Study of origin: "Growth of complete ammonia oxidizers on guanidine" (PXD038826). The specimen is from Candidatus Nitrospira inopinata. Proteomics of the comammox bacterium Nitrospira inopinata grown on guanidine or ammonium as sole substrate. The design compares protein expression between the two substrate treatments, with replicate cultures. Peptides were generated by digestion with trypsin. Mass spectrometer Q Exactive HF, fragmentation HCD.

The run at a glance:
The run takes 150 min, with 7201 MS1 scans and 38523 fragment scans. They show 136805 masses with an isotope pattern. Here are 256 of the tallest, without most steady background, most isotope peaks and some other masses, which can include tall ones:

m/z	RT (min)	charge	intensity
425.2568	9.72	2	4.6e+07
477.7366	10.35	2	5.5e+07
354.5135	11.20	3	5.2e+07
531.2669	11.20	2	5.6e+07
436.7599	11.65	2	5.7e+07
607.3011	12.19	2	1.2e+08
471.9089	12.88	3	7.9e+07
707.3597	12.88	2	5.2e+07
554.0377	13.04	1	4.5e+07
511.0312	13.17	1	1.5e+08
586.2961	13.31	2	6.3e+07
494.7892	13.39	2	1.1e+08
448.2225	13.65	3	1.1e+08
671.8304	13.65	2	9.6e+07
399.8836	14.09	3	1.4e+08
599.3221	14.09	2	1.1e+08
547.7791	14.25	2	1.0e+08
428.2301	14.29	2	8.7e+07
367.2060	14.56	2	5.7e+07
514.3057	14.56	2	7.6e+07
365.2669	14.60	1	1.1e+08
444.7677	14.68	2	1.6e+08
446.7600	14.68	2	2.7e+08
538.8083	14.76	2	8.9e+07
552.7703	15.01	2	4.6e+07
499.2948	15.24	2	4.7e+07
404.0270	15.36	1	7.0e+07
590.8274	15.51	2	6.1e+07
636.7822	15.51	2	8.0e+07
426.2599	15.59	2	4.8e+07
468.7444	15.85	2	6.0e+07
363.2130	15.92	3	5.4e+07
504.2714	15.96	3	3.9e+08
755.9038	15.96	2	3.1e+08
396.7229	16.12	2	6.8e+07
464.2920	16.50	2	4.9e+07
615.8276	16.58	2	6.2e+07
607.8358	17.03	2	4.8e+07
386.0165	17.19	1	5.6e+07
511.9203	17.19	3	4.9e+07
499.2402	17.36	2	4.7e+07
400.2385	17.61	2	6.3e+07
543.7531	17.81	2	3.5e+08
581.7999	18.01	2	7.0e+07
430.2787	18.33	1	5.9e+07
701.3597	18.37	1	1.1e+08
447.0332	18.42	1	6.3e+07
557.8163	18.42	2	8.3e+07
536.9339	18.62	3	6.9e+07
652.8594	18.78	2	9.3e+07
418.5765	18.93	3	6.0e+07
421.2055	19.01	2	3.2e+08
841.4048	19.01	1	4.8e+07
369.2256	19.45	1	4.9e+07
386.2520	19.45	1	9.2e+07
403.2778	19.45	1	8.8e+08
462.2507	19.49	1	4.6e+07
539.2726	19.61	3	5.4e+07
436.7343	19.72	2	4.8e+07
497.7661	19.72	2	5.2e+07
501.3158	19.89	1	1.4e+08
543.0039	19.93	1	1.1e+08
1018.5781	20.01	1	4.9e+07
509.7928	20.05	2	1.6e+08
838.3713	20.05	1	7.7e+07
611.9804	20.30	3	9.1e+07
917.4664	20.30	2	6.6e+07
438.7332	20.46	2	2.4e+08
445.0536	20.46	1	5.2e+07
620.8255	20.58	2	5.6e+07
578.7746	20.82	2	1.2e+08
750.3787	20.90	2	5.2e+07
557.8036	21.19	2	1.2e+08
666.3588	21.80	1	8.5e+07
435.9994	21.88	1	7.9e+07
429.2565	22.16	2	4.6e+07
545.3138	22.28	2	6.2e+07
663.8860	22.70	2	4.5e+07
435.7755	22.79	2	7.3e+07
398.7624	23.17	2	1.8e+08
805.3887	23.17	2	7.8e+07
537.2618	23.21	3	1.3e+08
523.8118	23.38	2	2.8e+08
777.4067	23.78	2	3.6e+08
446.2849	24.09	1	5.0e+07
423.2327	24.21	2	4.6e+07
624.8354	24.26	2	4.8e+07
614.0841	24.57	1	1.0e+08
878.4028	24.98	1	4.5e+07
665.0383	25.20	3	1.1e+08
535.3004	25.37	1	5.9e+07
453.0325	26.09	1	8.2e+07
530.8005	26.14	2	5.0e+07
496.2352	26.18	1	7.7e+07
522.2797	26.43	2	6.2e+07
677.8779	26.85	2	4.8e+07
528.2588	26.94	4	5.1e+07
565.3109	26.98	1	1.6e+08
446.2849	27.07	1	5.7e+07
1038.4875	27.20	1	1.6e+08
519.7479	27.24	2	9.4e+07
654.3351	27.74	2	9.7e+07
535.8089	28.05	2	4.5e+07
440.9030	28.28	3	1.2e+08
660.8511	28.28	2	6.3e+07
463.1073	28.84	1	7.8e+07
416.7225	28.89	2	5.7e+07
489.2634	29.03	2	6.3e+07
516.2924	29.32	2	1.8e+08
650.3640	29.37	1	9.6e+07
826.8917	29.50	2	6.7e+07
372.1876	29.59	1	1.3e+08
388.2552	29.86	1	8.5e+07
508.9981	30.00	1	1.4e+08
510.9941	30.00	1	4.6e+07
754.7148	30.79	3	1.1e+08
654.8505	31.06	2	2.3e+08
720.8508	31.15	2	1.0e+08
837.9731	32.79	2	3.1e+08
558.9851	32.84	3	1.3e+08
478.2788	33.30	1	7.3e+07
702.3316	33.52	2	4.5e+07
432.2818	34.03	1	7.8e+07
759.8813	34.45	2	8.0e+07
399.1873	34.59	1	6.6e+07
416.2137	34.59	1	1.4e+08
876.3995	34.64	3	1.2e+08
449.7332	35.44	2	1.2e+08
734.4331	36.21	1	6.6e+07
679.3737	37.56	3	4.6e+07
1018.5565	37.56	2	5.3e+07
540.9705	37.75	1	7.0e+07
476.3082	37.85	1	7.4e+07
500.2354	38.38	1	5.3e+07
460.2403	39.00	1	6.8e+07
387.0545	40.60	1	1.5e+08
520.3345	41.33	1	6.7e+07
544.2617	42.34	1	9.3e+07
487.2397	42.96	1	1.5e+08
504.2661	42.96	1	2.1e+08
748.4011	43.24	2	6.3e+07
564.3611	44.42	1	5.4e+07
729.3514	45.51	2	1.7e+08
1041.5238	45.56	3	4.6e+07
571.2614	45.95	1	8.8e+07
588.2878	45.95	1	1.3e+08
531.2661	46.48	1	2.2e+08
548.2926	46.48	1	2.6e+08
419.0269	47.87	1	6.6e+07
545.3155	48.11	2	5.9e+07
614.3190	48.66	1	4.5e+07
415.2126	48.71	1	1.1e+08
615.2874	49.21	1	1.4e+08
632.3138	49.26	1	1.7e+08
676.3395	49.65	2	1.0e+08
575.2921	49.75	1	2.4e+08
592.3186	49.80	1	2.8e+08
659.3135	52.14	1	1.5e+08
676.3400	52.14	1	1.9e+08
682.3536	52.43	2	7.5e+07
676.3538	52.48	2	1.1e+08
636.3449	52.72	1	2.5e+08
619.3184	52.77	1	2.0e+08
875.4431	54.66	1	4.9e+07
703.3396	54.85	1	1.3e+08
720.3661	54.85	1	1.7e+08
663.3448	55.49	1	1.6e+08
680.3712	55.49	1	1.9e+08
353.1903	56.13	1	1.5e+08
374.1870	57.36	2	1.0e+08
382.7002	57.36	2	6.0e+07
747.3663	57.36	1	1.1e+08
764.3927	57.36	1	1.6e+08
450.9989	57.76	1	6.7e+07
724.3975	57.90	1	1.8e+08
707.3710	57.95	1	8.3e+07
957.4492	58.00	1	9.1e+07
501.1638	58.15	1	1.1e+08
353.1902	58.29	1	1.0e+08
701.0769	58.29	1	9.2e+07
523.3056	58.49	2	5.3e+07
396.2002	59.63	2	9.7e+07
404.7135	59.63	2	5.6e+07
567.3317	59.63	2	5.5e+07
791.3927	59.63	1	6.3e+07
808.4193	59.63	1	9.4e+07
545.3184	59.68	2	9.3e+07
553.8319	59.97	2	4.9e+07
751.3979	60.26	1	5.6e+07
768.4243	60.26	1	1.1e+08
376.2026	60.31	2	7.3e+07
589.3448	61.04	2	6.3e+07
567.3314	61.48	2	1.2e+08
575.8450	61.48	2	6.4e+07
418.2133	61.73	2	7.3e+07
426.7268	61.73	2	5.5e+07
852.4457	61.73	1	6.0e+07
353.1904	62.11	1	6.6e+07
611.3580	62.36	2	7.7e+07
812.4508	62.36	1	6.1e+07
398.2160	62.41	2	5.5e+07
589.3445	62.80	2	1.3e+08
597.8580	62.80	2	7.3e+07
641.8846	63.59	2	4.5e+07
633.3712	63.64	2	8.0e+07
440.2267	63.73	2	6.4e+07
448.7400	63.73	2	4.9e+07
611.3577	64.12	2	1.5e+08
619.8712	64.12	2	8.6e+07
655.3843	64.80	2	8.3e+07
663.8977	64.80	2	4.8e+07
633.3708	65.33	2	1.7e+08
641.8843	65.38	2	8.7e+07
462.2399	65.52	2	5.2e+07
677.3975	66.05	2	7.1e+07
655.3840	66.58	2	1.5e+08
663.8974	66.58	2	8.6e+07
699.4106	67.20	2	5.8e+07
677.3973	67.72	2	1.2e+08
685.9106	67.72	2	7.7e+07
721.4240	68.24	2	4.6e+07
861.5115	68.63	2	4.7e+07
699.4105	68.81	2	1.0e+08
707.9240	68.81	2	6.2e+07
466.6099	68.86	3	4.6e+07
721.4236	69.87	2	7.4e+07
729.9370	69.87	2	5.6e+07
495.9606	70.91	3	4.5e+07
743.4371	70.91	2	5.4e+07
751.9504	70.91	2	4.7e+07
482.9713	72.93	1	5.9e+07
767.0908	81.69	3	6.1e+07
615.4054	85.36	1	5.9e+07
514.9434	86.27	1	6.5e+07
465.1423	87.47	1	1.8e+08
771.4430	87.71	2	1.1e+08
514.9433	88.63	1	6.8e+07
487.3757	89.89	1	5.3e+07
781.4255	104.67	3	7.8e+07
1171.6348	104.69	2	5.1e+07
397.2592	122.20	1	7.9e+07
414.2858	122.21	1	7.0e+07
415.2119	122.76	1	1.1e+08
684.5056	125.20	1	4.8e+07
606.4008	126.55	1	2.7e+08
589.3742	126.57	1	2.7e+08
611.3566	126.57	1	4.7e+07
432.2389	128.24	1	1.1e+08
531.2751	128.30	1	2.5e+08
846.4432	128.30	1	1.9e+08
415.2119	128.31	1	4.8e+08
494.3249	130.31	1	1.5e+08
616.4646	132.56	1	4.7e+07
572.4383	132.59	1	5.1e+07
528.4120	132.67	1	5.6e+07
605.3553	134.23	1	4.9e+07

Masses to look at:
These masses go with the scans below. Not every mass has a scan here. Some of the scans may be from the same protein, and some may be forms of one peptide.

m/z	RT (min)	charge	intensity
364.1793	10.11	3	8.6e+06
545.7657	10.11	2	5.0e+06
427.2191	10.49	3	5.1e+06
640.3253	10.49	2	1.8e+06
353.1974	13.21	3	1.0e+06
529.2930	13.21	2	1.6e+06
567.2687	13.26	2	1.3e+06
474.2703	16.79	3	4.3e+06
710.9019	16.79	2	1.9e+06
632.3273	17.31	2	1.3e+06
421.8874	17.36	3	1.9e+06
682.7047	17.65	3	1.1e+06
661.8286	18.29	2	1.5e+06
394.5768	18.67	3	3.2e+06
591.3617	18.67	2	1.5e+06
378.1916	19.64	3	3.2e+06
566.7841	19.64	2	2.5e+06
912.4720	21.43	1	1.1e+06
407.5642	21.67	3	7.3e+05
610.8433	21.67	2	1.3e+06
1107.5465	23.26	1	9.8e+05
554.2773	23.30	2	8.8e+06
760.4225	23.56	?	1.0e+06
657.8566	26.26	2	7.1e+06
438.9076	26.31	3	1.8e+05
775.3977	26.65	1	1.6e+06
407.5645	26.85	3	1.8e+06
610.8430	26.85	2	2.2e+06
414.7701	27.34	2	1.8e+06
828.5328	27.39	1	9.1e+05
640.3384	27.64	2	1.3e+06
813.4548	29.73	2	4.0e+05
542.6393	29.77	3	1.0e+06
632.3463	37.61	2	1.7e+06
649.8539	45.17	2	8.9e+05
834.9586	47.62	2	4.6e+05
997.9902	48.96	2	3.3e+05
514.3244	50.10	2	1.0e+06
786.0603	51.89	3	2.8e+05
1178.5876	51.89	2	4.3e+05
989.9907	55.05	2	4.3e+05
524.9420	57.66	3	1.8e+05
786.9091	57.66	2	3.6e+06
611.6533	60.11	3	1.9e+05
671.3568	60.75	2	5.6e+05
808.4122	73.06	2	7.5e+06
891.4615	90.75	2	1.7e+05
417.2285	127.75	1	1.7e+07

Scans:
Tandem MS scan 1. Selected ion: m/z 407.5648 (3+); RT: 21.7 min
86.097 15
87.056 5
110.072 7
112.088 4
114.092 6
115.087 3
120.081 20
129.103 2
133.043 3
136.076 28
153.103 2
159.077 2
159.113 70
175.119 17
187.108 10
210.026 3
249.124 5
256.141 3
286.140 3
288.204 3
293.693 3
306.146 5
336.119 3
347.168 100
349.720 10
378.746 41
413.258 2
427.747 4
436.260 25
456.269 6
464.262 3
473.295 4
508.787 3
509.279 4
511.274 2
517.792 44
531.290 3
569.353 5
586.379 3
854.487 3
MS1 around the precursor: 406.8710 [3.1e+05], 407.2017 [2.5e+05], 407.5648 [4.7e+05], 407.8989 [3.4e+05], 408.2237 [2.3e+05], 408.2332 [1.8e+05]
Fragment assignments: 175.119 y1; 473.295 y4; 586.379 y5; 293.693 y5(2+); 378.746 y7(2+); 436.260 y8(2+); 517.792 y9(2+); 187.108 b2; 456.269 y4-NH3; 569.353 y5-NH3; 854.487 y8-NH3; 427.747 y8-NH3(2+); 508.787 y9-H2O(2+); 509.279 y9-NH3(2+); 159.113 a2; 286.140 internal DGL; 336.119 internal YDG; 86.097 imm. L/I; 112.088 imm. R-NH3; 136.076 imm. Y
Call: SVYDGLIAARR (prob. 99%)

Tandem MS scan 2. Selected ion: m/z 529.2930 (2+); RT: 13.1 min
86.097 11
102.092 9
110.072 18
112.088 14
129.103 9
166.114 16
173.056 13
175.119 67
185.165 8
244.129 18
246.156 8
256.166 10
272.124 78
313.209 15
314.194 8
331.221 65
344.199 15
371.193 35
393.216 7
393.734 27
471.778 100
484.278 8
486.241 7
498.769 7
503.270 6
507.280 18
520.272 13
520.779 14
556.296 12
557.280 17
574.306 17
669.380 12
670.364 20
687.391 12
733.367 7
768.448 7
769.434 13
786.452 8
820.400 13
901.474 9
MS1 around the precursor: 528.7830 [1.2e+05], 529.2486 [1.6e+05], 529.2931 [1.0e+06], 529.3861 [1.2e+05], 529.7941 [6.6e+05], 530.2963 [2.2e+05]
Fragment assignments: 175.119 y1; 331.221 y2; 503.270 y4; 574.306 y5; 687.391 y6; 344.199 y6(2+); 786.452 y7; 393.734 y7(2+); 471.778 y9(2+); 173.056 b2; 272.124 b3; 371.193 b4; 484.278 b5; 313.209 y2-H2O; 314.194 y2-NH3; 486.241 y4-NH3; 556.296 y5-H2O; 557.280 y5-NH3; 669.380 y6-H2O; 670.364 y6-NH3; 768.448 y7-H2O; 769.434 y7-NH3; 244.129 a3; 520.779 precursor-NH3(2+); 256.166 internal GVV; 86.097 imm. L/I; 112.088 imm. R-NH3
Call: DGVVIAGDRR (prob. 99%)

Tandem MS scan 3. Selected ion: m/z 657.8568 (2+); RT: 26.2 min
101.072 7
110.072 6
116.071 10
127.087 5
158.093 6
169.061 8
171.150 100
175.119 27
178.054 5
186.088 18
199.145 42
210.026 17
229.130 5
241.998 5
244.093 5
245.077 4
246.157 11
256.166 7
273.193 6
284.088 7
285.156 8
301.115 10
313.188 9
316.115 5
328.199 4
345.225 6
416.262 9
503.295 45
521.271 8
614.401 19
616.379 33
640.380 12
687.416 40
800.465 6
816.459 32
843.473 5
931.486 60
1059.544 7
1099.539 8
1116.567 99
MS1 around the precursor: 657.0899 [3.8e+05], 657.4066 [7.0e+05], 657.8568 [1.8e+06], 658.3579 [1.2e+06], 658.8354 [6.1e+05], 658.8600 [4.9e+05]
Fragment assignments: 175.119 y1; 246.157 y2; 345.225 y3; 416.262 y4; 503.295 y5; 616.379 y6; 687.416 y7; 816.459 y8; 931.486 y9; 1059.544 y10; 1116.567 y11; 199.145 b2; 256.166 b3; 158.093 y1-NH3; 229.130 y2-NH3; 328.199 y3-NH3; 521.271 y10-H2O(2+); 1099.539 y11-NH3; 171.150 a2; 186.088 internal GQ; 244.093 internal QD; 245.077 internal DE; 285.156 internal VGQ; 301.115 internal GQD; 316.115 internal DEA; 101.072 imm. Q
Call: VVGQDEAISAVAR (prob. 99%)

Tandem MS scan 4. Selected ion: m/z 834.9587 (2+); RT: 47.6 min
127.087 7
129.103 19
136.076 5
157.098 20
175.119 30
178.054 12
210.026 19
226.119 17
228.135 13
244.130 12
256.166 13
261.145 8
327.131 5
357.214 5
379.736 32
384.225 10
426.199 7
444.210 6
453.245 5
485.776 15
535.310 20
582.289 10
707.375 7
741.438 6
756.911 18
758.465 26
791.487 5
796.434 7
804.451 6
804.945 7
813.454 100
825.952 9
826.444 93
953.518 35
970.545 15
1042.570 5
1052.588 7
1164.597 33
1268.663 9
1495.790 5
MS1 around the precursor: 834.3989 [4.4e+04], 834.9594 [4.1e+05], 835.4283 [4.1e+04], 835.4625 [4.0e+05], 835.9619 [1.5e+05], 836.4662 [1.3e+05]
Fragment assignments: 175.119 y1; 758.465 y6; 970.545 y8; 485.776 y8(2+); 535.310 y9(2+); 707.375 y12(2+); 756.911 y13(2+); 157.098 b1; 256.166 b2; 384.225 b3; 741.438 y6-NH3; 953.518 y8-NH3; 1052.588 y9-NH3; 1268.663 y11-NH3; 1495.790 y13-NH3; 453.245 b4-H2O; 582.289 b5-H2O; 129.103 a1; 825.952 precursor-H2O(2+); 826.444 precursor-NH3(2+); 228.135 internal VQ; 327.131 internal PDN; 426.199 internal VPDN; 444.210 internal VQSE
Call: [Carbamyl]-IVQSEVPDNLLSRR (prob. 90%)

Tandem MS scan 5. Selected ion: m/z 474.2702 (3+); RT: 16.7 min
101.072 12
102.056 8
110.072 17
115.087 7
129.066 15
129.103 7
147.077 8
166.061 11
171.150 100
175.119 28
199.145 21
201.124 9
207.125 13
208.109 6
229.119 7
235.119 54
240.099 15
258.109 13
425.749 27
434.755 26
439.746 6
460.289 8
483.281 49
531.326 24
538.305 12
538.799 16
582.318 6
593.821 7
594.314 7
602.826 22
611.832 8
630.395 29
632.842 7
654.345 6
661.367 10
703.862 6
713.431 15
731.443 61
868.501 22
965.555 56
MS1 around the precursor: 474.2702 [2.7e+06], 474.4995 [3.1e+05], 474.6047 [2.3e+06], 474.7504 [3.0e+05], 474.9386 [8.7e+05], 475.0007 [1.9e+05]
Fragment assignments: 175.119 y1; 460.289 y4; 531.326 y5; 630.395 y6; 731.443 y7; 868.501 y8; 434.755 y8(2+); 965.555 y9; 483.281 y9(2+); 611.832 y11(2+); 661.367 y12(2+); 199.145 b2; 713.431 y7-H2O; 425.749 y8-H2O(2+); 538.305 y10-H2O(2+); 538.799 y10-NH3(2+); 602.826 y11-H2O(2+); 171.150 a2; 201.124 internal TV; 207.125 internal PH-CO; 229.119 internal VE; 235.119 internal PH; 240.099 internal EQ-H2O; 258.109 internal EQ; 101.072 imm. Q; 102.056 imm. E; 110.072 imm. H
Call: VVEQPHTVATAIR (prob. 99%)

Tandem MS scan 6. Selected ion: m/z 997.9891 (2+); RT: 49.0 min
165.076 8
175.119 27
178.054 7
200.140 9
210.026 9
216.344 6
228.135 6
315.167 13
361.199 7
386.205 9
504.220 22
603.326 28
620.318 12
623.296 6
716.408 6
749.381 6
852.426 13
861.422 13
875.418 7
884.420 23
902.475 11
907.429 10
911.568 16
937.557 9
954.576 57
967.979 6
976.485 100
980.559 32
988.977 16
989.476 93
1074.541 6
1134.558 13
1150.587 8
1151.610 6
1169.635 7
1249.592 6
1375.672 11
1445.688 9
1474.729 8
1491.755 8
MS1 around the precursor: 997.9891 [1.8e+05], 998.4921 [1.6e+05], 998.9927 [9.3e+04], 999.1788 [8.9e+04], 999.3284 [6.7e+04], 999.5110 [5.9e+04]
Fragment assignments: 175.119 y1; 603.326 y5; 716.408 y6; 902.475 y8; 1150.587 y10; 884.420 y17(2+); 228.135 b2; 852.426 y17-CH4SO(2+); 875.418 y17-H2O(2+); 200.140 a2; 988.977 precursor-H2O(2+); 989.476 precursor-NH3(2+)
Call: NLPGGGTTM[Oxidation]TFGEIPFSPR (prob. 85%)

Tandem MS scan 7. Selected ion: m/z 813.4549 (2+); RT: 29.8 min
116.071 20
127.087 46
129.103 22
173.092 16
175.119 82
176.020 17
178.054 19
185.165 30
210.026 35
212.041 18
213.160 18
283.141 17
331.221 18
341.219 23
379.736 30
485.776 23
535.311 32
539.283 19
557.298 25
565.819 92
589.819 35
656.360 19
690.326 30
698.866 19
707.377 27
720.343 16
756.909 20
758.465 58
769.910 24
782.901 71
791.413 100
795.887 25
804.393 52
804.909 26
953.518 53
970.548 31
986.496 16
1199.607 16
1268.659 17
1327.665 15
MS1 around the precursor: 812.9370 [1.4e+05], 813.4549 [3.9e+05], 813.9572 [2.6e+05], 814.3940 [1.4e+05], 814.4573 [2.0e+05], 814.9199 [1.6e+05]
Relative to scan 4, the neutral mass is about 43.01 Da lighter. The peaks in common include that scan's y1, y6, y8, y8(2+), y9(2+), y12(2+) and y13(2+). Moved by the same mass: that scan's b2 to 213.160, b3 to 341.219.
Fragment assignments: 175.119 y1; 331.221 y2; 758.465 y6; 970.548 y8; 485.776 y8(2+); 535.311 y9(2+); 707.377 y12(2+); 756.909 y13(2+); 213.160 b2; 341.219 b3; 557.298 b5; 656.360 b6; 953.518 y8-NH3; 1268.659 y11-NH3; 698.866 y12-NH3(2+); 539.283 b5-H2O; 185.165 a2
Call: IVQSEVPDNLLSRR (prob. 99%)

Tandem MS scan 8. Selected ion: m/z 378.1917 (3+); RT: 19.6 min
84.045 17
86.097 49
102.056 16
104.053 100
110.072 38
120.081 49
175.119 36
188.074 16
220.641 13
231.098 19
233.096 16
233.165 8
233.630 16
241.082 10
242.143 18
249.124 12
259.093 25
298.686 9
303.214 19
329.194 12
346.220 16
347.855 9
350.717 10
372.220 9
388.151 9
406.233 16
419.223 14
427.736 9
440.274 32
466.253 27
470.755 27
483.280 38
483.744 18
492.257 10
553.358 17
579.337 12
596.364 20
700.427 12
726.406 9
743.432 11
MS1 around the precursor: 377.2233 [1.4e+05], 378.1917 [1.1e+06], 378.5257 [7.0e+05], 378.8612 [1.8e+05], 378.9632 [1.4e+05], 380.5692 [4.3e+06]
Fragment assignments: 175.119 y1; 346.220 y2; 483.280 y3; 242.143 y3(2+); 596.364 y4; 298.686 y4(2+); 743.432 y5; 372.220 y5(2+); 329.194 y2-NH3; 466.253 y3-NH3; 233.630 y3-NH3(2+); 579.337 y4-NH3; 726.406 y5-NH3; 427.736 y6-H2O(2+); 492.257 y7-H2O(2+); 233.096 a2; 231.098 internal EE-CO; 241.082 internal EE-H2O; 259.093 internal EE; 84.045 imm. E-H2O; 86.097 imm. L/I; 102.056 imm. E; 104.053 imm. M; 110.072 imm. H; 120.081 imm. F
Call: MEEFLHK[Carbamyl]R (prob. 90%)

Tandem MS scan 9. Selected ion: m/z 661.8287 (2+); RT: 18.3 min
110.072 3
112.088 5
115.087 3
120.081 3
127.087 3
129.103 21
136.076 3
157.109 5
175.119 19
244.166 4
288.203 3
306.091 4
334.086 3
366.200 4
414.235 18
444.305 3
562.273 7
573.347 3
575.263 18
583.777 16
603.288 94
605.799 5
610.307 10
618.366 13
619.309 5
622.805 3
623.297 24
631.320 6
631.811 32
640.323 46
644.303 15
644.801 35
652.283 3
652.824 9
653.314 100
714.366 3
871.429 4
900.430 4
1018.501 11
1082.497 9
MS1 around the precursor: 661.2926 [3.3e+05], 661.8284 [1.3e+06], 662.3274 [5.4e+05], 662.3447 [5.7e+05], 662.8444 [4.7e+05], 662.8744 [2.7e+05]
Fragment assignments: 175.119 y1; 288.203 y2; 444.305 y3; 573.347 y4; 157.109 y1-H2O; 652.824 precursor-H2O(2+); 653.314 precursor-NH3(2+); 112.088 imm. R-NH3; 136.076 imm. Y
Call: [Carbamyl]-YREEEERLR (prob. 60%)

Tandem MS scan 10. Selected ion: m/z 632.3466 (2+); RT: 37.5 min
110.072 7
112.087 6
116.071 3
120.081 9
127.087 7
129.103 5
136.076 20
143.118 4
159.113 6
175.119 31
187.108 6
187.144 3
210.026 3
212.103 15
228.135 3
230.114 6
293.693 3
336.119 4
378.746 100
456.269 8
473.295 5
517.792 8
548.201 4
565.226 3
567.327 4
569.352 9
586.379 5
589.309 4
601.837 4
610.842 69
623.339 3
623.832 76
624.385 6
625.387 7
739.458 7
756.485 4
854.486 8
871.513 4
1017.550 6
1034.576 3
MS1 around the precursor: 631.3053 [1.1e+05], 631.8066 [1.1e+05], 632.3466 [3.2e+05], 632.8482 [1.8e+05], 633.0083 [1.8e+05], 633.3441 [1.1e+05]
Compared with scan 1, this peptide measures about 43.01 Da heavier. Recurring here: that scan's y1, y4, y5, y5(2+), y7(2+) and y9(2+). Shifted by that mass: that scan's b2 to 230.114.
Fragment assignments: 175.119 y1; 473.295 y4; 586.379 y5; 293.693 y5(2+); 756.485 y7; 378.746 y7(2+); 871.513 y8; 1034.576 y9; 517.792 y9(2+); 567.327 y10(2+); 230.114 b2; 565.226 b5; 456.269 y4-NH3; 569.352 y5-NH3; 739.458 y7-NH3; 854.486 y8-NH3; 1017.550 y9-NH3; 212.103 b2-H2O; 623.339 precursor-H2O(2+); 623.832 precursor-NH3(2+); 336.119 internal YDG; 112.087 imm. R-NH3; 136.076 imm. Y
Call: [Carbamyl]-SVYDGLIAARR (prob. 85%)

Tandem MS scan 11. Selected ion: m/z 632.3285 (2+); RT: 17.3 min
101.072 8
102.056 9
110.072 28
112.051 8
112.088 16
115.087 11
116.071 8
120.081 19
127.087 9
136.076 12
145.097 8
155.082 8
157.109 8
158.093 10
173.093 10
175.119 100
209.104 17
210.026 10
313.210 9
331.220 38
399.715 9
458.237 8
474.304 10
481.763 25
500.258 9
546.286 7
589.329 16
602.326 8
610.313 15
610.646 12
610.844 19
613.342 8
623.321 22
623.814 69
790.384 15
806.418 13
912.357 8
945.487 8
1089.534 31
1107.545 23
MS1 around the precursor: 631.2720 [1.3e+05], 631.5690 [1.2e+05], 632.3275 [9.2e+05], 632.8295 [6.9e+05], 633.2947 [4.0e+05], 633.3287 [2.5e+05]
Fragment assignments: 175.119 y1; 602.326 y5; 806.418 y7; 1107.545 y10; 458.237 b4; 790.384 b7; 1089.534 b10; 157.109 y1-H2O; 158.093 y1-NH3; 623.321 precursor-H2O(2+); 623.814 precursor-NH3(2+); 145.097 internal AT-CO; 155.082 internal AT-H2O; 173.093 internal AT; 101.072 imm. Q; 102.056 imm. E; 112.088 imm. R-NH3; 120.081 imm. F
Call: RATEGFQIADR (prob. 99%)

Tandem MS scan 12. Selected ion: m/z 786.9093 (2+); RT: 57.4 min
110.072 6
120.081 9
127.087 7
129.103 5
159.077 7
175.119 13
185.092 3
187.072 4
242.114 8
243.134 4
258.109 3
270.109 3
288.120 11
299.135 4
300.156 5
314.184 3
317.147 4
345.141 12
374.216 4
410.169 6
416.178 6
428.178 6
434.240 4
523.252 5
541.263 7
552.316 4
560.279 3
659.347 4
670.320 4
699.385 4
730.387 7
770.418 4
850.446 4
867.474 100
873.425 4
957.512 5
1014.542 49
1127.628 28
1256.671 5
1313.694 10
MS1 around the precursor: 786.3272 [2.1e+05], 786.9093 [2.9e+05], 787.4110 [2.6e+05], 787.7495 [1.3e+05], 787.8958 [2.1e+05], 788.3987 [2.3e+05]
Fragment assignments: 175.119 y1; 552.316 y4; 699.385 y5; 770.418 y6; 867.474 y7; 434.240 y7(2+); 1014.542 y8; 1127.628 y9; 1256.671 y10; 1313.694 y11; 159.077 b2; 317.147 b4; 850.446 y7-NH3; 242.114 b3-H2O; 299.135 b4-H2O; 428.178 b5-H2O; 541.263 b6-H2O; 187.072 internal GE; 243.134 internal EL; 270.109 internal TGE-H2O; 288.120 internal TGE; 300.156 internal GEL; 120.081 imm. F
Call: GTTGELFPAFTLYR (prob. 99%)

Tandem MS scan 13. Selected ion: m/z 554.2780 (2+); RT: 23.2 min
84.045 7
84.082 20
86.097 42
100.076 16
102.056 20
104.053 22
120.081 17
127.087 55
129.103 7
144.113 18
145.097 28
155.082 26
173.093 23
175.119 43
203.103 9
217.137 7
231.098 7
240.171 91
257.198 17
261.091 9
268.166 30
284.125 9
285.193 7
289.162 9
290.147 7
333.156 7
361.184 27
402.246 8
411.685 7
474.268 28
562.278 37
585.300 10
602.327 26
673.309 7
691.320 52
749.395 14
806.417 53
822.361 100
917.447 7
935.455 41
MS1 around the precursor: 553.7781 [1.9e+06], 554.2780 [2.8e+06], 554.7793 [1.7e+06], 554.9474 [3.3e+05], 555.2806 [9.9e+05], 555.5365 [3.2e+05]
Compared with scan 11, the neutral mass is about 156.10 Da lighter. The peaks in common include scan 11's y1, y5 and y7.
Fragment assignments: 175.119 y1; 290.147 y2; 361.184 y3; 474.268 y4; 602.327 y5; 749.395 y6; 806.417 y7; 935.455 y8; 173.093 b2; 585.300 y5-NH3; 917.447 y8-H2O; 155.082 b2-H2O; 284.125 b3-H2O; 145.097 a2; 203.103 internal TE-CO; 231.098 internal TE; 333.156 internal GFQ; 84.045 imm. E-H2O; 86.097 imm. L/I; 102.056 imm. E; 120.081 imm. F
Call: ATEGFQIADR (prob. 99%)

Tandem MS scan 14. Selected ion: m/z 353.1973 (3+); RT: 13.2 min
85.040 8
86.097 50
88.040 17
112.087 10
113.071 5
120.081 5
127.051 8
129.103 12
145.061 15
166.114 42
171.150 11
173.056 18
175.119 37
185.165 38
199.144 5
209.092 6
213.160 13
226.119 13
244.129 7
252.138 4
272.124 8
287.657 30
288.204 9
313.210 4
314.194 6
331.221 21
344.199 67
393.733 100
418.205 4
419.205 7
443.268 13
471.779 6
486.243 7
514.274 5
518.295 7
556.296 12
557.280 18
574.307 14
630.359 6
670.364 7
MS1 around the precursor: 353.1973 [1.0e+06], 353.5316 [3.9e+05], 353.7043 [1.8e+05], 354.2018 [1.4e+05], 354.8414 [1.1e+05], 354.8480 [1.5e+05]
The same neutral mass as scan 2, at another charge and at about the same time. The peaks in common include that scan's b2, b3, y1, y2, y5, y6(2+), y7(2+) and y9(2+).
Fragment assignments: 175.119 y1; 331.221 y2; 166.114 y2(2+); 252.138 y4(2+); 574.307 y5; 287.657 y5(2+); 344.199 y6(2+); 393.733 y7(2+); 443.268 y8(2+); 471.779 y9(2+); 173.056 b2; 272.124 b3; 313.210 y2-H2O; 314.194 y2-NH3; 486.243 y4-NH3; 556.296 y5-H2O; 557.280 y5-NH3; 670.364 y6-NH3; 88.040 a1; 145.061 a2; 244.129 a3; 171.150 internal VV-CO; 185.165 internal VI-CO; 199.144 internal VV; 213.160 internal VI; 86.097 imm. L/I; 112.087 imm. R-NH3
Call: DGVVIAGDRR (prob. 99%)

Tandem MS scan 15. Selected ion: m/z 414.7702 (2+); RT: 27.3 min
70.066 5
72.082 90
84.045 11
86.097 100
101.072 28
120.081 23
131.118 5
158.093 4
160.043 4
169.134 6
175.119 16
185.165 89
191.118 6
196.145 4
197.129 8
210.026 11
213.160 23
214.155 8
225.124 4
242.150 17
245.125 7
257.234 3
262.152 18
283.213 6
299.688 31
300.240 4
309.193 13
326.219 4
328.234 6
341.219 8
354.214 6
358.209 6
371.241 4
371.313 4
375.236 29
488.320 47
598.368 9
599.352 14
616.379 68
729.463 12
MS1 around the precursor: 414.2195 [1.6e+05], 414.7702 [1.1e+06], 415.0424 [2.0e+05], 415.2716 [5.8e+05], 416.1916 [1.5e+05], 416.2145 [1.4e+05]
Fragment assignments: 175.119 y1; 262.152 y2; 375.236 y3; 488.320 y4; 616.379 y5; 729.463 y6; 213.160 b2; 341.219 b3; 158.093 y1-NH3; 245.125 y2-NH3; 358.209 y3-NH3; 598.368 y5-H2O; 599.352 y5-NH3; 299.688 y5-H2O(2+); 185.165 a2; 214.155 internal LQ-CO; 242.150 internal LQ; 72.082 imm. V; 84.045 imm. Q-NH3; 86.097 imm. L/I; 101.072 imm. Q
Call: VLQILSR (prob. 99%)

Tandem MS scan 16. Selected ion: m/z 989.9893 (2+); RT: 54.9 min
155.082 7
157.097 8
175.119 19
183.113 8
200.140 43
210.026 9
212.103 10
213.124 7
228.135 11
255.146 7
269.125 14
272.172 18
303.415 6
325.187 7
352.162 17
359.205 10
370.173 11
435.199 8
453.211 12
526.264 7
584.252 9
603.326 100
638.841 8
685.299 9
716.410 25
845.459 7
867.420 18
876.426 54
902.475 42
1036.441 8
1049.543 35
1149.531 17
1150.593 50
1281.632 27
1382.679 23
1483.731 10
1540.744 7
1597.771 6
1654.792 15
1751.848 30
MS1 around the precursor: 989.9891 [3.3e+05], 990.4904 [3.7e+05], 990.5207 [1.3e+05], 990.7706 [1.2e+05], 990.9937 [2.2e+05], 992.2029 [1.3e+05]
Against scan 6, the neutral mass is about 16.00 Da lighter. The peaks in common include scan 6's b2, y1, y5, y6, y8 and y10. Shifted by that mass, divided by the ion's charge: that scan's y17(2+) to 876.426.
Fragment assignments: 175.119 y1; 272.172 y2; 359.205 y3; 603.326 y5; 716.410 y6; 845.459 y7; 902.475 y8; 1049.543 y9; 1150.593 y10; 1281.632 y11; 1382.679 y12; 1483.731 y13; 1540.744 y14; 1597.771 y15; 1654.792 y16; 1751.848 y17; 876.426 y17(2+); 228.135 b2; 325.187 b3; 255.146 y2-NH3; 867.420 y17-H2O(2+); 200.140 a2; 155.082 internal PG; 212.103 internal PGG; 269.125 internal PGGG; 370.173 internal PGGGT
Call: NLPGGGTTMTFGEIPFSPR (prob. 99%)

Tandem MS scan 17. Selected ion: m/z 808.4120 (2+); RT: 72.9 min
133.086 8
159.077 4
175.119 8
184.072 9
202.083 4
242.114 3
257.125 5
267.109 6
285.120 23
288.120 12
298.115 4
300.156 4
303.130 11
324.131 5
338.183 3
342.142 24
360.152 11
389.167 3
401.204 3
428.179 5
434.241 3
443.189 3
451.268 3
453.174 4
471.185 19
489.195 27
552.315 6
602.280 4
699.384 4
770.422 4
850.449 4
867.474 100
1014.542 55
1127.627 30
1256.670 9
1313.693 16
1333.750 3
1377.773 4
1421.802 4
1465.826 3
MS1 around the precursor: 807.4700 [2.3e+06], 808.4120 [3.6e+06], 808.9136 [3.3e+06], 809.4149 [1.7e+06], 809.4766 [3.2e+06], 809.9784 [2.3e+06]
Compared with scan 12, this peptide measures about 43.01 Da heavier. Recurring here: scan 12's y5, y6, y7, y7(2+), y8, y9, y10 and y11. Moved by the same mass: that scan's b2 to 202.083, b4 to 360.152.
Fragment assignments: 175.119 y1; 338.183 y2; 451.268 y3; 552.315 y4; 699.384 y5; 770.422 y6; 867.474 y7; 434.241 y7(2+); 1014.542 y8; 1127.627 y9; 1256.670 y10; 1313.693 y11; 202.083 b2; 303.130 b3; 360.152 b4; 489.195 b5; 602.280 b6; 850.449 y7-NH3; 184.072 b2-H2O; 285.120 b3-H2O; 342.142 b4-H2O; 471.185 b5-H2O; 159.077 internal TG; 288.120 internal TGE; 300.156 internal GEL; 389.167 internal TTGE; 401.204 internal TGEL
Call: [Carbamyl]-GTTGELFPAFTLYR (prob. 85%)

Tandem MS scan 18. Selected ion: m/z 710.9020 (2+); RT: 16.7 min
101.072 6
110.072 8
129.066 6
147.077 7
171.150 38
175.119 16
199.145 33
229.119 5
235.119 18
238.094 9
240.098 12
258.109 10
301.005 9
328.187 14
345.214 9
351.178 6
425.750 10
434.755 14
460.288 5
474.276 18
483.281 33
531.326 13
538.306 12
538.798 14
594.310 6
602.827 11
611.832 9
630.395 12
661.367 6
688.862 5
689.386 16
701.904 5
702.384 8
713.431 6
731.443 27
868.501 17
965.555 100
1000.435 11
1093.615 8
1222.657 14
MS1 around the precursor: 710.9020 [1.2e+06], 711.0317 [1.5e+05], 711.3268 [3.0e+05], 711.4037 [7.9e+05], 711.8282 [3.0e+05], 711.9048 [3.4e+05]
The same neutral mass as scan 5, in a different charge state and at about the same time. Recurring here: that scan's y6, y7, y8, y8(2+), y9, y9(2+), y11(2+) and y12(2+).
Fragment assignments: 175.119 y1; 460.288 y4; 531.326 y5; 630.395 y6; 731.443 y7; 868.501 y8; 434.755 y8(2+); 965.555 y9; 483.281 y9(2+); 1093.615 y10; 1222.657 y11; 611.832 y11(2+); 661.367 y12(2+); 199.145 b2; 328.187 b3; 713.431 y7-H2O; 425.750 y8-H2O(2+); 474.276 y9-H2O(2+); 538.306 y10-H2O(2+); 538.798 y10-NH3(2+); 602.827 y11-H2O(2+); 171.150 a2; 702.384 precursor-NH3(2+); 229.119 internal VE; 235.119 internal PH; 240.098 internal EQ-H2O; 258.109 internal EQ; 101.072 imm. Q; 110.072 imm. H
Call: VVEQPHTVATAIR (prob. 99%)

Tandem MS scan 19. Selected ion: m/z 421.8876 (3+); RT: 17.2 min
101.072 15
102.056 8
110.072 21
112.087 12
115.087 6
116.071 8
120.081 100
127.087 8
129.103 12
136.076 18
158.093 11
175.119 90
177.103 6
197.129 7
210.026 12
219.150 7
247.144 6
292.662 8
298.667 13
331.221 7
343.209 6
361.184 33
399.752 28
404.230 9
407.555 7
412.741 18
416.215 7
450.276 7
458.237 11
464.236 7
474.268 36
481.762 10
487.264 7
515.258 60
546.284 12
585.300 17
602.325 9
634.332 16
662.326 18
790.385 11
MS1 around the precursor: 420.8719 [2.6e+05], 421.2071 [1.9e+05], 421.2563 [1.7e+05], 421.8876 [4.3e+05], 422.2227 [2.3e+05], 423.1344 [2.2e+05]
The same neutral mass as scan 11, in a different charge state and at about the same time. The peaks in common include that scan's b4, b7, y1 and y5.
Fragment assignments: 175.119 y1; 361.184 y3; 474.268 y4; 602.325 y5; 458.237 b4; 515.258 b5; 662.326 b6; 790.385 b7; 158.093 y1-NH3; 585.300 y5-NH3; 292.662 y5-H2O(2+); 487.264 a5; 634.332 a6; 416.215 precursor-NH3(3+); 101.072 imm. Q; 102.056 imm. E; 112.087 imm. R-NH3; 120.081 imm. F
Call: RATEGFQIADR (prob. 99%)

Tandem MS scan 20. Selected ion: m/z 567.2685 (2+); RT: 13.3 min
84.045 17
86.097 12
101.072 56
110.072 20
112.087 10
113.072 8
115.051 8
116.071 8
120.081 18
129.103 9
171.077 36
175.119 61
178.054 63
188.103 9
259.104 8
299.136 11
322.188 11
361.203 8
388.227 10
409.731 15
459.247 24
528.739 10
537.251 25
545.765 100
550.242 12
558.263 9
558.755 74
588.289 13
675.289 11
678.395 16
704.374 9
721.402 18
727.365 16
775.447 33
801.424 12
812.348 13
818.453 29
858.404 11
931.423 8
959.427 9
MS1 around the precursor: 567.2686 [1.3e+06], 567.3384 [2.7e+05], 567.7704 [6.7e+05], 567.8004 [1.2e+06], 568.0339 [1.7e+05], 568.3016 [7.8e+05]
Fragment assignments: 175.119 y1; 322.188 y2; 459.247 y3; 588.289 y4; 259.104 b2; 675.289 b5; 812.348 b6; 727.365 y5-NH3; 858.404 y6-NH3; 558.263 precursor-H2O(2+); 558.755 precursor-NH3(2+); 84.045 imm. E-H2O; 110.072 imm. H; 112.087 imm. R-NH3; 120.081 imm. F
Call: [Carbamyl]-NTMREHFR (prob. 80%)

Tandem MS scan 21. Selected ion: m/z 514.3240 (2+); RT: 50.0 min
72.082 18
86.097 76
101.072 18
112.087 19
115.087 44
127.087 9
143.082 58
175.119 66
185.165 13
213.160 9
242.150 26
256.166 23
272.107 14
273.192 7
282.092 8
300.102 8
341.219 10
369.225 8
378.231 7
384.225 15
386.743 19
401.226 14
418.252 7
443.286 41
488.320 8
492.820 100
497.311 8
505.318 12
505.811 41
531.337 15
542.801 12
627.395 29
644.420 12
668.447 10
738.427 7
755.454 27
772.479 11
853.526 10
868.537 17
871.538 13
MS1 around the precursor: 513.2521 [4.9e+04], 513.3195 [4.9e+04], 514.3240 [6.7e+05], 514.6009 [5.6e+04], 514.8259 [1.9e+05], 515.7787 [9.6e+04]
Fragment assignments: 175.119 y1; 418.252 y3; 531.337 y4; 644.420 y5; 772.479 y6; 386.743 y6(2+); 443.286 y7(2+); 143.082 b1; 256.166 b2; 384.225 b3; 497.311 b4; 853.526 b7; 401.226 y3-NH3; 627.395 y5-NH3; 755.454 y6-NH3; 378.231 y6-NH3(2+); 868.537 y7-NH3; 115.087 a1; 505.318 precursor-H2O(2+); 505.811 precursor-NH3(2+); 242.150 internal LQ; 72.082 imm. V; 86.097 imm. L/I; 101.072 imm. Q; 112.087 imm. R-NH3
Call: [Carbamyl]-VLQILSRR (prob. 90%)

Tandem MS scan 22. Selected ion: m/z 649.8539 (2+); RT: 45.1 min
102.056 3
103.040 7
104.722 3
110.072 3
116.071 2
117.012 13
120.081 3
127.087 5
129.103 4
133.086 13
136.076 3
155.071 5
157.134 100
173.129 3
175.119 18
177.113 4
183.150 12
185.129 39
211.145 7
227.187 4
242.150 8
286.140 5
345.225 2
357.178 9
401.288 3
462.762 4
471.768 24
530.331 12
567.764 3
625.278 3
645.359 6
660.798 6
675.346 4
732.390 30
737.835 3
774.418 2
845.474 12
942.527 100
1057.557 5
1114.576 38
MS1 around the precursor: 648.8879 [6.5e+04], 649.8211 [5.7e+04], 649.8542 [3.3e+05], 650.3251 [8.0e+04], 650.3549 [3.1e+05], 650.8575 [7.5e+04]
Fragment assignments: 175.119 y1; 401.288 y3; 530.331 y4; 645.359 y5; 732.390 y6; 845.474 y7; 942.527 y8; 471.768 y8(2+); 1057.557 y9; 1114.576 y10; 185.129 b2; 242.150 b3; 357.178 b4; 462.762 y8-H2O(2+); 157.134 a2; 183.150 internal PL-CO; 211.145 internal PL; 286.140 internal IGD; 102.056 imm. E
Call: AIGDPLSDELIR (prob. 99%)

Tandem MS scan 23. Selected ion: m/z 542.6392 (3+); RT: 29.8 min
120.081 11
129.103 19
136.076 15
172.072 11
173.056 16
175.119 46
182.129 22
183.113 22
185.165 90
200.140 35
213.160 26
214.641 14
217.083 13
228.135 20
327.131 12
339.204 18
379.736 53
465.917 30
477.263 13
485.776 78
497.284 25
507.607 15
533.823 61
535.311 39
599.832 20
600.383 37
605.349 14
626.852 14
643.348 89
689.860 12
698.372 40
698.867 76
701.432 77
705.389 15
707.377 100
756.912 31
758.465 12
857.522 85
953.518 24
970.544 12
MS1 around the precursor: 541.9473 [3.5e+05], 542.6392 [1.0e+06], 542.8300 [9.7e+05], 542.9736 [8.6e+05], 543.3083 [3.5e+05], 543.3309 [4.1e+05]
Same neutral mass as scan 7, in a different charge state and at about the same time. Recurring here: scan 7's b2, y1, y6, y8, y8(2+), y9(2+), y12(2+) and y13(2+).
Fragment assignments: 175.119 y1; 758.465 y6; 379.736 y6(2+); 970.544 y8; 485.776 y8(2+); 535.311 y9(2+); 599.832 y10(2+); 643.348 y11(2+); 707.377 y12(2+); 756.912 y13(2+); 213.160 b2; 953.518 y8-NH3; 477.263 y8-NH3(2+); 698.372 y12-H2O(2+); 698.867 y12-NH3(2+); 185.165 a2; 200.140 internal VQ-CO; 217.083 internal SE; 228.135 internal VQ; 327.131 internal PDN
Call: IVQSEVPDNLLSRR (prob. 99%)

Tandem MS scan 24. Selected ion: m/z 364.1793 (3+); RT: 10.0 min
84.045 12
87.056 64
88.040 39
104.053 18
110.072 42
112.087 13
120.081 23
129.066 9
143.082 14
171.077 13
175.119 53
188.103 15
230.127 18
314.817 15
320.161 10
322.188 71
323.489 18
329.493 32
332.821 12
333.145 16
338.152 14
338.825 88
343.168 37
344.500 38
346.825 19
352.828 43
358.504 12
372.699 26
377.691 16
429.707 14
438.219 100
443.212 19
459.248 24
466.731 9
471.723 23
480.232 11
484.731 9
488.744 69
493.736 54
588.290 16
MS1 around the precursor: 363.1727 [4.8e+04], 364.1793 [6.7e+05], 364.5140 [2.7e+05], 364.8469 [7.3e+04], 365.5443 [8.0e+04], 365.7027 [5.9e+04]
Fragment assignments: 175.119 y1; 322.188 y2; 459.248 y3; 230.127 y3(2+); 588.290 y4; 372.699 y5(2+); 438.219 y6(2+); 488.744 y7(2+); 429.707 y6-NH3(2+); 480.232 y7-NH3(2+); 87.056 a1; 188.103 a2; 358.504 precursor-NH3(3+); 84.045 imm. E-H2O; 104.053 imm. M; 110.072 imm. H; 112.087 imm. R-NH3; 120.081 imm. F
Call: NTMREHFR (prob. 99%)

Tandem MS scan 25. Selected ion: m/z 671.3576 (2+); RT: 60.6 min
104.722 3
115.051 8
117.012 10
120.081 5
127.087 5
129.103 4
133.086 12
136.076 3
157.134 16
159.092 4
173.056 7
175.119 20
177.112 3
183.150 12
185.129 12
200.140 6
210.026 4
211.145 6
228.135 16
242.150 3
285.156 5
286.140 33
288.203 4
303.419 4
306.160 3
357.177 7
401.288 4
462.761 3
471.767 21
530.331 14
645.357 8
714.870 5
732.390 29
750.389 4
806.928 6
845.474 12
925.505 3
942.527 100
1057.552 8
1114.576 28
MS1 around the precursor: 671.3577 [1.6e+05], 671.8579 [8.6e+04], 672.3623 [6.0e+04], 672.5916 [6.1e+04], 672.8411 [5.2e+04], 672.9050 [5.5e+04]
Relative to scan 22, this peptide measures about 43.01 Da heavier. The peaks in common include scan 22's y4, y5, y6, y7, y8, y8(2+), y9 and y10. Moved by the same mass: that scan's b2 to 228.135, b3 to 285.156.
Fragment assignments: 175.119 y1; 288.203 y2; 401.288 y3; 530.331 y4; 645.357 y5; 732.390 y6; 845.474 y7; 942.527 y8; 471.767 y8(2+); 1057.552 y9; 1114.576 y10; 115.051 b1; 228.135 b2; 285.156 b3; 925.505 y8-NH3; 462.761 y8-H2O(2+); 200.140 a2; 173.056 internal GD; 183.150 internal PL-CO; 211.145 internal PL; 286.140 internal IGD
Call: [Carbamyl]-AIGDPLSDELIR (prob. 85%)

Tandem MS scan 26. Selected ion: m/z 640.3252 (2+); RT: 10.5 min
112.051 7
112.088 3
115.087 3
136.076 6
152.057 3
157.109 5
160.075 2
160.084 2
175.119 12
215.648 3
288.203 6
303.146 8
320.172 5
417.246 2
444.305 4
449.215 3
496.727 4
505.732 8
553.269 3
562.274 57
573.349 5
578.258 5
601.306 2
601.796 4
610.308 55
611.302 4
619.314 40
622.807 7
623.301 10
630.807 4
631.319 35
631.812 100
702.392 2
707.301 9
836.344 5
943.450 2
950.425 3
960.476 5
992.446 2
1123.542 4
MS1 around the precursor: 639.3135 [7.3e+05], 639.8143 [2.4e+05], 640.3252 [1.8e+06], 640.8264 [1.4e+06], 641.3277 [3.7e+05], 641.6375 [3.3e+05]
Fragment assignments: 175.119 y1; 288.203 y2; 444.305 y3; 573.349 y4; 702.392 y5; 960.476 y7; 320.172 b2; 449.215 b3; 578.258 b4; 707.301 b5; 836.344 b6; 992.446 b7; 496.727 b7(2+); 553.269 b8(2+); 157.109 y1-H2O; 943.450 y7-NH3; 303.146 b2-NH3; 631.319 precursor-H2O(2+); 631.812 precursor-NH3(2+); 112.088 imm. R-NH3; 136.076 imm. Y
Call: YREEEERLR (prob. 99%)

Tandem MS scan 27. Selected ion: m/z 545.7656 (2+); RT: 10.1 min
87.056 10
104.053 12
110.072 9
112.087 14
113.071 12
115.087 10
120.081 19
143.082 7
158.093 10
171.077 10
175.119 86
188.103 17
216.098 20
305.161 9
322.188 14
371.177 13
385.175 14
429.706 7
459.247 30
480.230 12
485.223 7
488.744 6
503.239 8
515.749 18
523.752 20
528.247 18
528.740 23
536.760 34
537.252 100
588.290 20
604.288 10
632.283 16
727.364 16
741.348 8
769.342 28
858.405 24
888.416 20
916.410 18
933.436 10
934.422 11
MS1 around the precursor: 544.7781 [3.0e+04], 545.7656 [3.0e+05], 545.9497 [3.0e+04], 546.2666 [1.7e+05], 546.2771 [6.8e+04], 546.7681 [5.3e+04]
The same neutral mass as scan 24, at another charge and at about the same time. Recurring here: scan 24's y1, y2, y3, y4 and y7(2+).
Fragment assignments: 175.119 y1; 322.188 y2; 459.247 y3; 588.290 y4; 488.744 y7(2+); 216.098 b2; 503.239 b4; 632.283 b5; 769.342 b6; 385.175 b6(2+); 916.410 b7; 158.093 y1-NH3; 305.161 y2-NH3; 727.364 y5-NH3; 858.405 y6-NH3; 429.706 y6-NH3(2+); 480.230 y7-NH3(2+); 87.056 a1; 188.103 a2; 604.288 a5; 741.348 a6; 888.416 a7; 536.760 precursor-H2O(2+); 537.252 precursor-NH3(2+); 104.053 imm. M; 110.072 imm. H; 112.087 imm. R-NH3; 120.081 imm. F
Call: NTMREHFR (prob. 99%)

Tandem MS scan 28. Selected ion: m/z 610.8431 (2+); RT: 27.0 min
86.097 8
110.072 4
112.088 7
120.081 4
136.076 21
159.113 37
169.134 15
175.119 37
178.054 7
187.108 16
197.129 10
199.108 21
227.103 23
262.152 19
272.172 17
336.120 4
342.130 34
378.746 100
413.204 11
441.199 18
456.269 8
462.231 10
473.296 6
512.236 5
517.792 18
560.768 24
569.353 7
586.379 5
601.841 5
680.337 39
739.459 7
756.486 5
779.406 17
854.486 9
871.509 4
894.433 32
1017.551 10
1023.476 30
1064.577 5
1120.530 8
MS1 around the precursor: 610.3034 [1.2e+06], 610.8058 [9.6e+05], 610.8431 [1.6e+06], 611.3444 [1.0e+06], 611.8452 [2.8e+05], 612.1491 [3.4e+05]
Same neutral mass as scan 1, in a different charge state, but 5 min later. Recurring here: scan 1's b2, y1, y4, y5, y7(2+) and y9(2+).
Fragment assignments: 175.119 y1; 473.296 y4; 586.379 y5; 756.486 y7; 378.746 y7(2+); 871.509 y8; 517.792 y9(2+); 187.108 b2; 456.269 y4-NH3; 569.353 y5-NH3; 739.459 y7-NH3; 854.486 y8-NH3; 1017.551 y9-NH3; 159.113 a2; 601.841 precursor-H2O(2+); 336.120 internal YDG; 86.097 imm. L/I; 112.088 imm. R-NH3; 136.076 imm. Y
Call: SVYDGLIAARR (prob. 99%)
Probable co-eluting peptide: VPEDVAFAESR, charge 2, m/z 610.30; its peaks: 197.129 b2; 262.152 y2; 441.199 b4; 462.231 y4; 680.337 y6; 779.406 y7; 894.433 y8; 1023.476 y9; 1120.530 y10

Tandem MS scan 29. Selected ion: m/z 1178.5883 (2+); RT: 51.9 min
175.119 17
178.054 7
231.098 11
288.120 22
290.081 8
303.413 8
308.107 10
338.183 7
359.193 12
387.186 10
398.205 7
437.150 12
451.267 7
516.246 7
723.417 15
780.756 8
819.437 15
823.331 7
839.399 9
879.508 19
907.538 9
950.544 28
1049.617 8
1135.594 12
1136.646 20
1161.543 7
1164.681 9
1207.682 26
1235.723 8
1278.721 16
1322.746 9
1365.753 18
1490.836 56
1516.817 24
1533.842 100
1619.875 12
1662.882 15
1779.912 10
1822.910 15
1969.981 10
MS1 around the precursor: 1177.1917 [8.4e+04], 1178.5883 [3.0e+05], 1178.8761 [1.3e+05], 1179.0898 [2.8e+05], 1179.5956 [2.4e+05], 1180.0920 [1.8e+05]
Fragment assignments: 175.119 y1; 338.183 y2; 451.267 y3; 723.417 y5; 879.508 y7; 950.544 y8; 1049.617 y9; 1136.646 y10; 1207.682 y11; 1278.721 y12; 1365.753 y13; 1533.842 y15; 1662.882 y16; 1822.910 y17; 1969.981 y18; 231.098 b2; 288.120 b3; 387.186 b4; 823.331 b7; 1516.817 y15-NH3; 516.246 b5-H2O; 359.193 a4; 290.081 internal C[Carbamidomethyl]E; 308.107 internal FC[Carbamidomethyl]; 398.205 internal PASAA; 437.150 internal FC[Carbamidomethyl]E
Call: TEGVFC[Carbamidomethyl]EPASAASVAGVTK[Carbamyl]LYR (prob. 90%)

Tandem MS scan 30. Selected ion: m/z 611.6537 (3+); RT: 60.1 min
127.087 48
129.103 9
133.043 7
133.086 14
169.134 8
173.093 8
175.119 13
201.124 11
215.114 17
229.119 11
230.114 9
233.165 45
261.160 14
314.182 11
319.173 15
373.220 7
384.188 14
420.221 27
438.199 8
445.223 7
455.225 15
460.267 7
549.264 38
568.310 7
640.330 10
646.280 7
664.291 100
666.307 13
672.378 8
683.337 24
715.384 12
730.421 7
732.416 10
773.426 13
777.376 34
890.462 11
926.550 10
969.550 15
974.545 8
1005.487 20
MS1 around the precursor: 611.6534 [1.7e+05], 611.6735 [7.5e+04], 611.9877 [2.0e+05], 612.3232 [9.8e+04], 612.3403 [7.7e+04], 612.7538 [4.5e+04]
Fragment assignments: 175.119 y1; 319.173 y3; 420.221 y4; 549.264 y5; 664.291 y6; 777.376 y7; 890.462 y8; 1005.487 y9; 261.160 b2; 715.384 b6; 646.280 y6-H2O; 455.225 b4-H2O; 233.165 a2; 201.124 internal ID-CO; 229.119 internal ID; 384.188 internal PDK[Carbamyl]; 568.310 internal PDK[Carbamyl]AI; 683.337 internal PDK[Carbamyl]AID
Call: FLPDK[Carbamyl]AIDLIDETGSR (prob. 90%)

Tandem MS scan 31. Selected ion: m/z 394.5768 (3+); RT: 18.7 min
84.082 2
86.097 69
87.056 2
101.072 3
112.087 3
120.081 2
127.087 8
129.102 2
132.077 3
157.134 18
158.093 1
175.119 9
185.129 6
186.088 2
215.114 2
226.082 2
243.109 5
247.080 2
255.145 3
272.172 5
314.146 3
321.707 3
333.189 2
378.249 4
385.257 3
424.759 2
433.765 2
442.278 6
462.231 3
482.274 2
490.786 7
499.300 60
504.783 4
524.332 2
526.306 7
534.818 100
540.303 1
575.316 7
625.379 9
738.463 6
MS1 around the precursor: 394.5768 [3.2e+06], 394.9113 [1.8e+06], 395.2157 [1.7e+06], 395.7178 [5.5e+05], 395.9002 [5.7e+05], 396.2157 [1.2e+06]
Fragment assignments: 175.119 y1; 272.172 y2; 385.257 y3; 321.707 y5(2+); 378.249 y6(2+); 442.278 y7(2+); 499.300 y8(2+); 534.818 y9(2+); 185.129 b2; 158.093 y1-NH3; 255.145 y2-NH3; 524.332 y4-NH3; 625.379 y5-NH3; 738.463 y6-NH3; 433.765 y7-NH3(2+); 490.786 y8-NH3(2+); 526.306 y9-NH3(2+); 157.134 a2; 186.088 internal AN; 215.114 internal NQ-CO; 243.109 internal NQ; 314.146 internal ANQ; 86.097 imm. L/I; 87.056 imm. N; 101.072 imm. Q; 112.087 imm. R-NH3
Call: LANQITRLPR (prob. 99%)

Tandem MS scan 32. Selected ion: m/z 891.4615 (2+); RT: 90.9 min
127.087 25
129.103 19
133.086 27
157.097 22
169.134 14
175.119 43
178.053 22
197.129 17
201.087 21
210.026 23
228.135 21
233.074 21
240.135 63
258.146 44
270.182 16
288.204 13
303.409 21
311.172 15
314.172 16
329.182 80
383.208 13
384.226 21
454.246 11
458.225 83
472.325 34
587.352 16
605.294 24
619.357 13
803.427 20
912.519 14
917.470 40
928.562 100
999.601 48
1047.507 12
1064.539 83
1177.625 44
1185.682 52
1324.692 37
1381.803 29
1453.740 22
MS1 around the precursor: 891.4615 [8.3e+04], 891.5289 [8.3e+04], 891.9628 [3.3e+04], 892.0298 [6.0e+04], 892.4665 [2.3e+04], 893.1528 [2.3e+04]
Fragment assignments: 175.119 y1; 288.204 y2; 472.325 y4; 587.352 y5; 803.427 y7; 917.470 y8; 1064.539 y9; 1177.625 y10; 1324.692 y11; 1453.740 y12; 258.146 b2; 329.182 b3; 458.225 b4; 605.294 b5; 1047.507 y9-NH3; 240.135 b2-H2O; 311.172 b3-H2O; 201.087 internal AE; 314.172 internal LAE
Call: [Carbamyl]-TLAEFLFNSEDALIR (prob. 90%)

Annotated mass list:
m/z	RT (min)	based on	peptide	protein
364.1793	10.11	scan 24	NTMREHFR	prcB
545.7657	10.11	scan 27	NTMREHFR	prcB
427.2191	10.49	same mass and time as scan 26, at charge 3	YREEEERLR	clpC
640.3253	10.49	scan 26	YREEEERLR	clpC
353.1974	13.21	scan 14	DGVVIAGDRR	prcB
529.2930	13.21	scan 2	DGVVIAGDRR	prcB
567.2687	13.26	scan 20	[Carbamyl]-NTMREHFR (uncertain)	prcB, if the peptide is right
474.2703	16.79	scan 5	VVEQPHTVATAIR	thrC
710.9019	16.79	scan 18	VVEQPHTVATAIR	thrC
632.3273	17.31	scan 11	RATEGFQIADR	prcB
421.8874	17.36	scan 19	RATEGFQIADR	prcB
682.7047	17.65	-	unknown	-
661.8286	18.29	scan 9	[Carbamyl]-YREEEERLR (uncertain)	clpC, if the peptide is right
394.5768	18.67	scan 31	LANQITRLPR	thrC
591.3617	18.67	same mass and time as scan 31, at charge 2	LANQITRLPR	thrC
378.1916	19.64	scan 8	MEEFLHK[Carbamyl]R	clpC
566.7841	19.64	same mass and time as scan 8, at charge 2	MEEFLHK[Carbamyl]R	clpC
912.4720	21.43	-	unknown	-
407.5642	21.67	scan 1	SVYDGLIAARR	prcB
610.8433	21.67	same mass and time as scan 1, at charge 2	SVYDGLIAARR	prcB
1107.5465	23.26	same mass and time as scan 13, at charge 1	ATEGFQIADR	prcB
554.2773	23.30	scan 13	ATEGFQIADR	prcB
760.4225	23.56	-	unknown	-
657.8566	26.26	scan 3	VVGQDEAISAVAR	clpC
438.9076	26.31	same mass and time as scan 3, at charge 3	VVGQDEAISAVAR	clpC
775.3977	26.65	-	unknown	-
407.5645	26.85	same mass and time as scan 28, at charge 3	SVYDGLIAARR	prcB
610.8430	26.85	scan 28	SVYDGLIAARR	prcB
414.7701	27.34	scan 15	VLQILSR	clpC
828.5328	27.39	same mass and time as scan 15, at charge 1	VLQILSR	clpC
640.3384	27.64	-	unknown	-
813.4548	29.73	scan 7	IVQSEVPDNLLSRR	clpC
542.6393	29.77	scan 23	IVQSEVPDNLLSRR	clpC
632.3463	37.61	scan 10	[Carbamyl]-SVYDGLIAARR	prcB
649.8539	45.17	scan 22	AIGDPLSDELIR	clpC
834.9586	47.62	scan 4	[Carbamyl]-IVQSEVPDNLLSRR	clpC
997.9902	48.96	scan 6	NLPGGGTTM[Oxidation]TFGEIPFSPR	clpC
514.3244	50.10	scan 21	[Carbamyl]-VLQILSRR	clpC
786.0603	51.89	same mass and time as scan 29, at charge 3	TEGVFC[Carbamidomethyl]EPASAASVAGVTK[Carbamyl]LYR	thrC
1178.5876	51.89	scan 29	TEGVFC[Carbamidomethyl]EPASAASVAGVTK[Carbamyl]LYR	thrC
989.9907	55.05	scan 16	NLPGGGTTMTFGEIPFSPR	clpC
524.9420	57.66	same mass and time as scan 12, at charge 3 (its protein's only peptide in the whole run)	GTTGELFPAFTLYR	VPLPA-CTERM sorting domain-containing protein (A0A0S4KLV6) (rests on one peptide)
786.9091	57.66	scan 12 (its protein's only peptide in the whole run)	GTTGELFPAFTLYR	VPLPA-CTERM sorting domain-containing protein (A0A0S4KLV6) (rests on one peptide)
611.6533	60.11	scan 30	FLPDK[Carbamyl]AIDLIDETGSR	clpC
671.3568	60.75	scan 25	[Carbamyl]-AIGDPLSDELIR	clpC
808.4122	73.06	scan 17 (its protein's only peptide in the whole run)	[Carbamyl]-GTTGELFPAFTLYR	VPLPA-CTERM sorting domain-containing protein (A0A0S4KLV6) (rests on one peptide)
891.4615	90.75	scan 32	[Carbamyl]-TLAEFLFNSEDALIR	clpC
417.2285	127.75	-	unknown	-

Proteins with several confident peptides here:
- Scans 1, 2, 10, 11, 13, 14, 19, 24, 27 and 28: 5 peptides of Proteasome subunit beta (prcB, A0A0S4KUX8, Candidatus Nitrospira). These scans cover residues 68-87, 201-208 and 265-275 of its 279 residues. Scan 20 may belong here too.
- Scans 3, 4, 6, 7, 8, 15, 16, 21, 22, 23, 25, 26, 30 and 32: 10 peptides of Negative regulator of genetic competence ClpC/MecB (clpC, A0A0S4KTH2, Candidatus Nitrospira). These scans cover residues 66-84, 189-196, 222-235, 383-398, 439-447, 499-519, 554-568 and 768-779 of its 808 residues. Scan 9 may belong here too.
- Scans 5, 18, 29 and 31: 3 peptides of Threonine synthase (thrC, A0A0S4KR17, Candidatus Nitrospira). These scans cover residues 208-217, 234-246 and 285-306 of its 354 residues.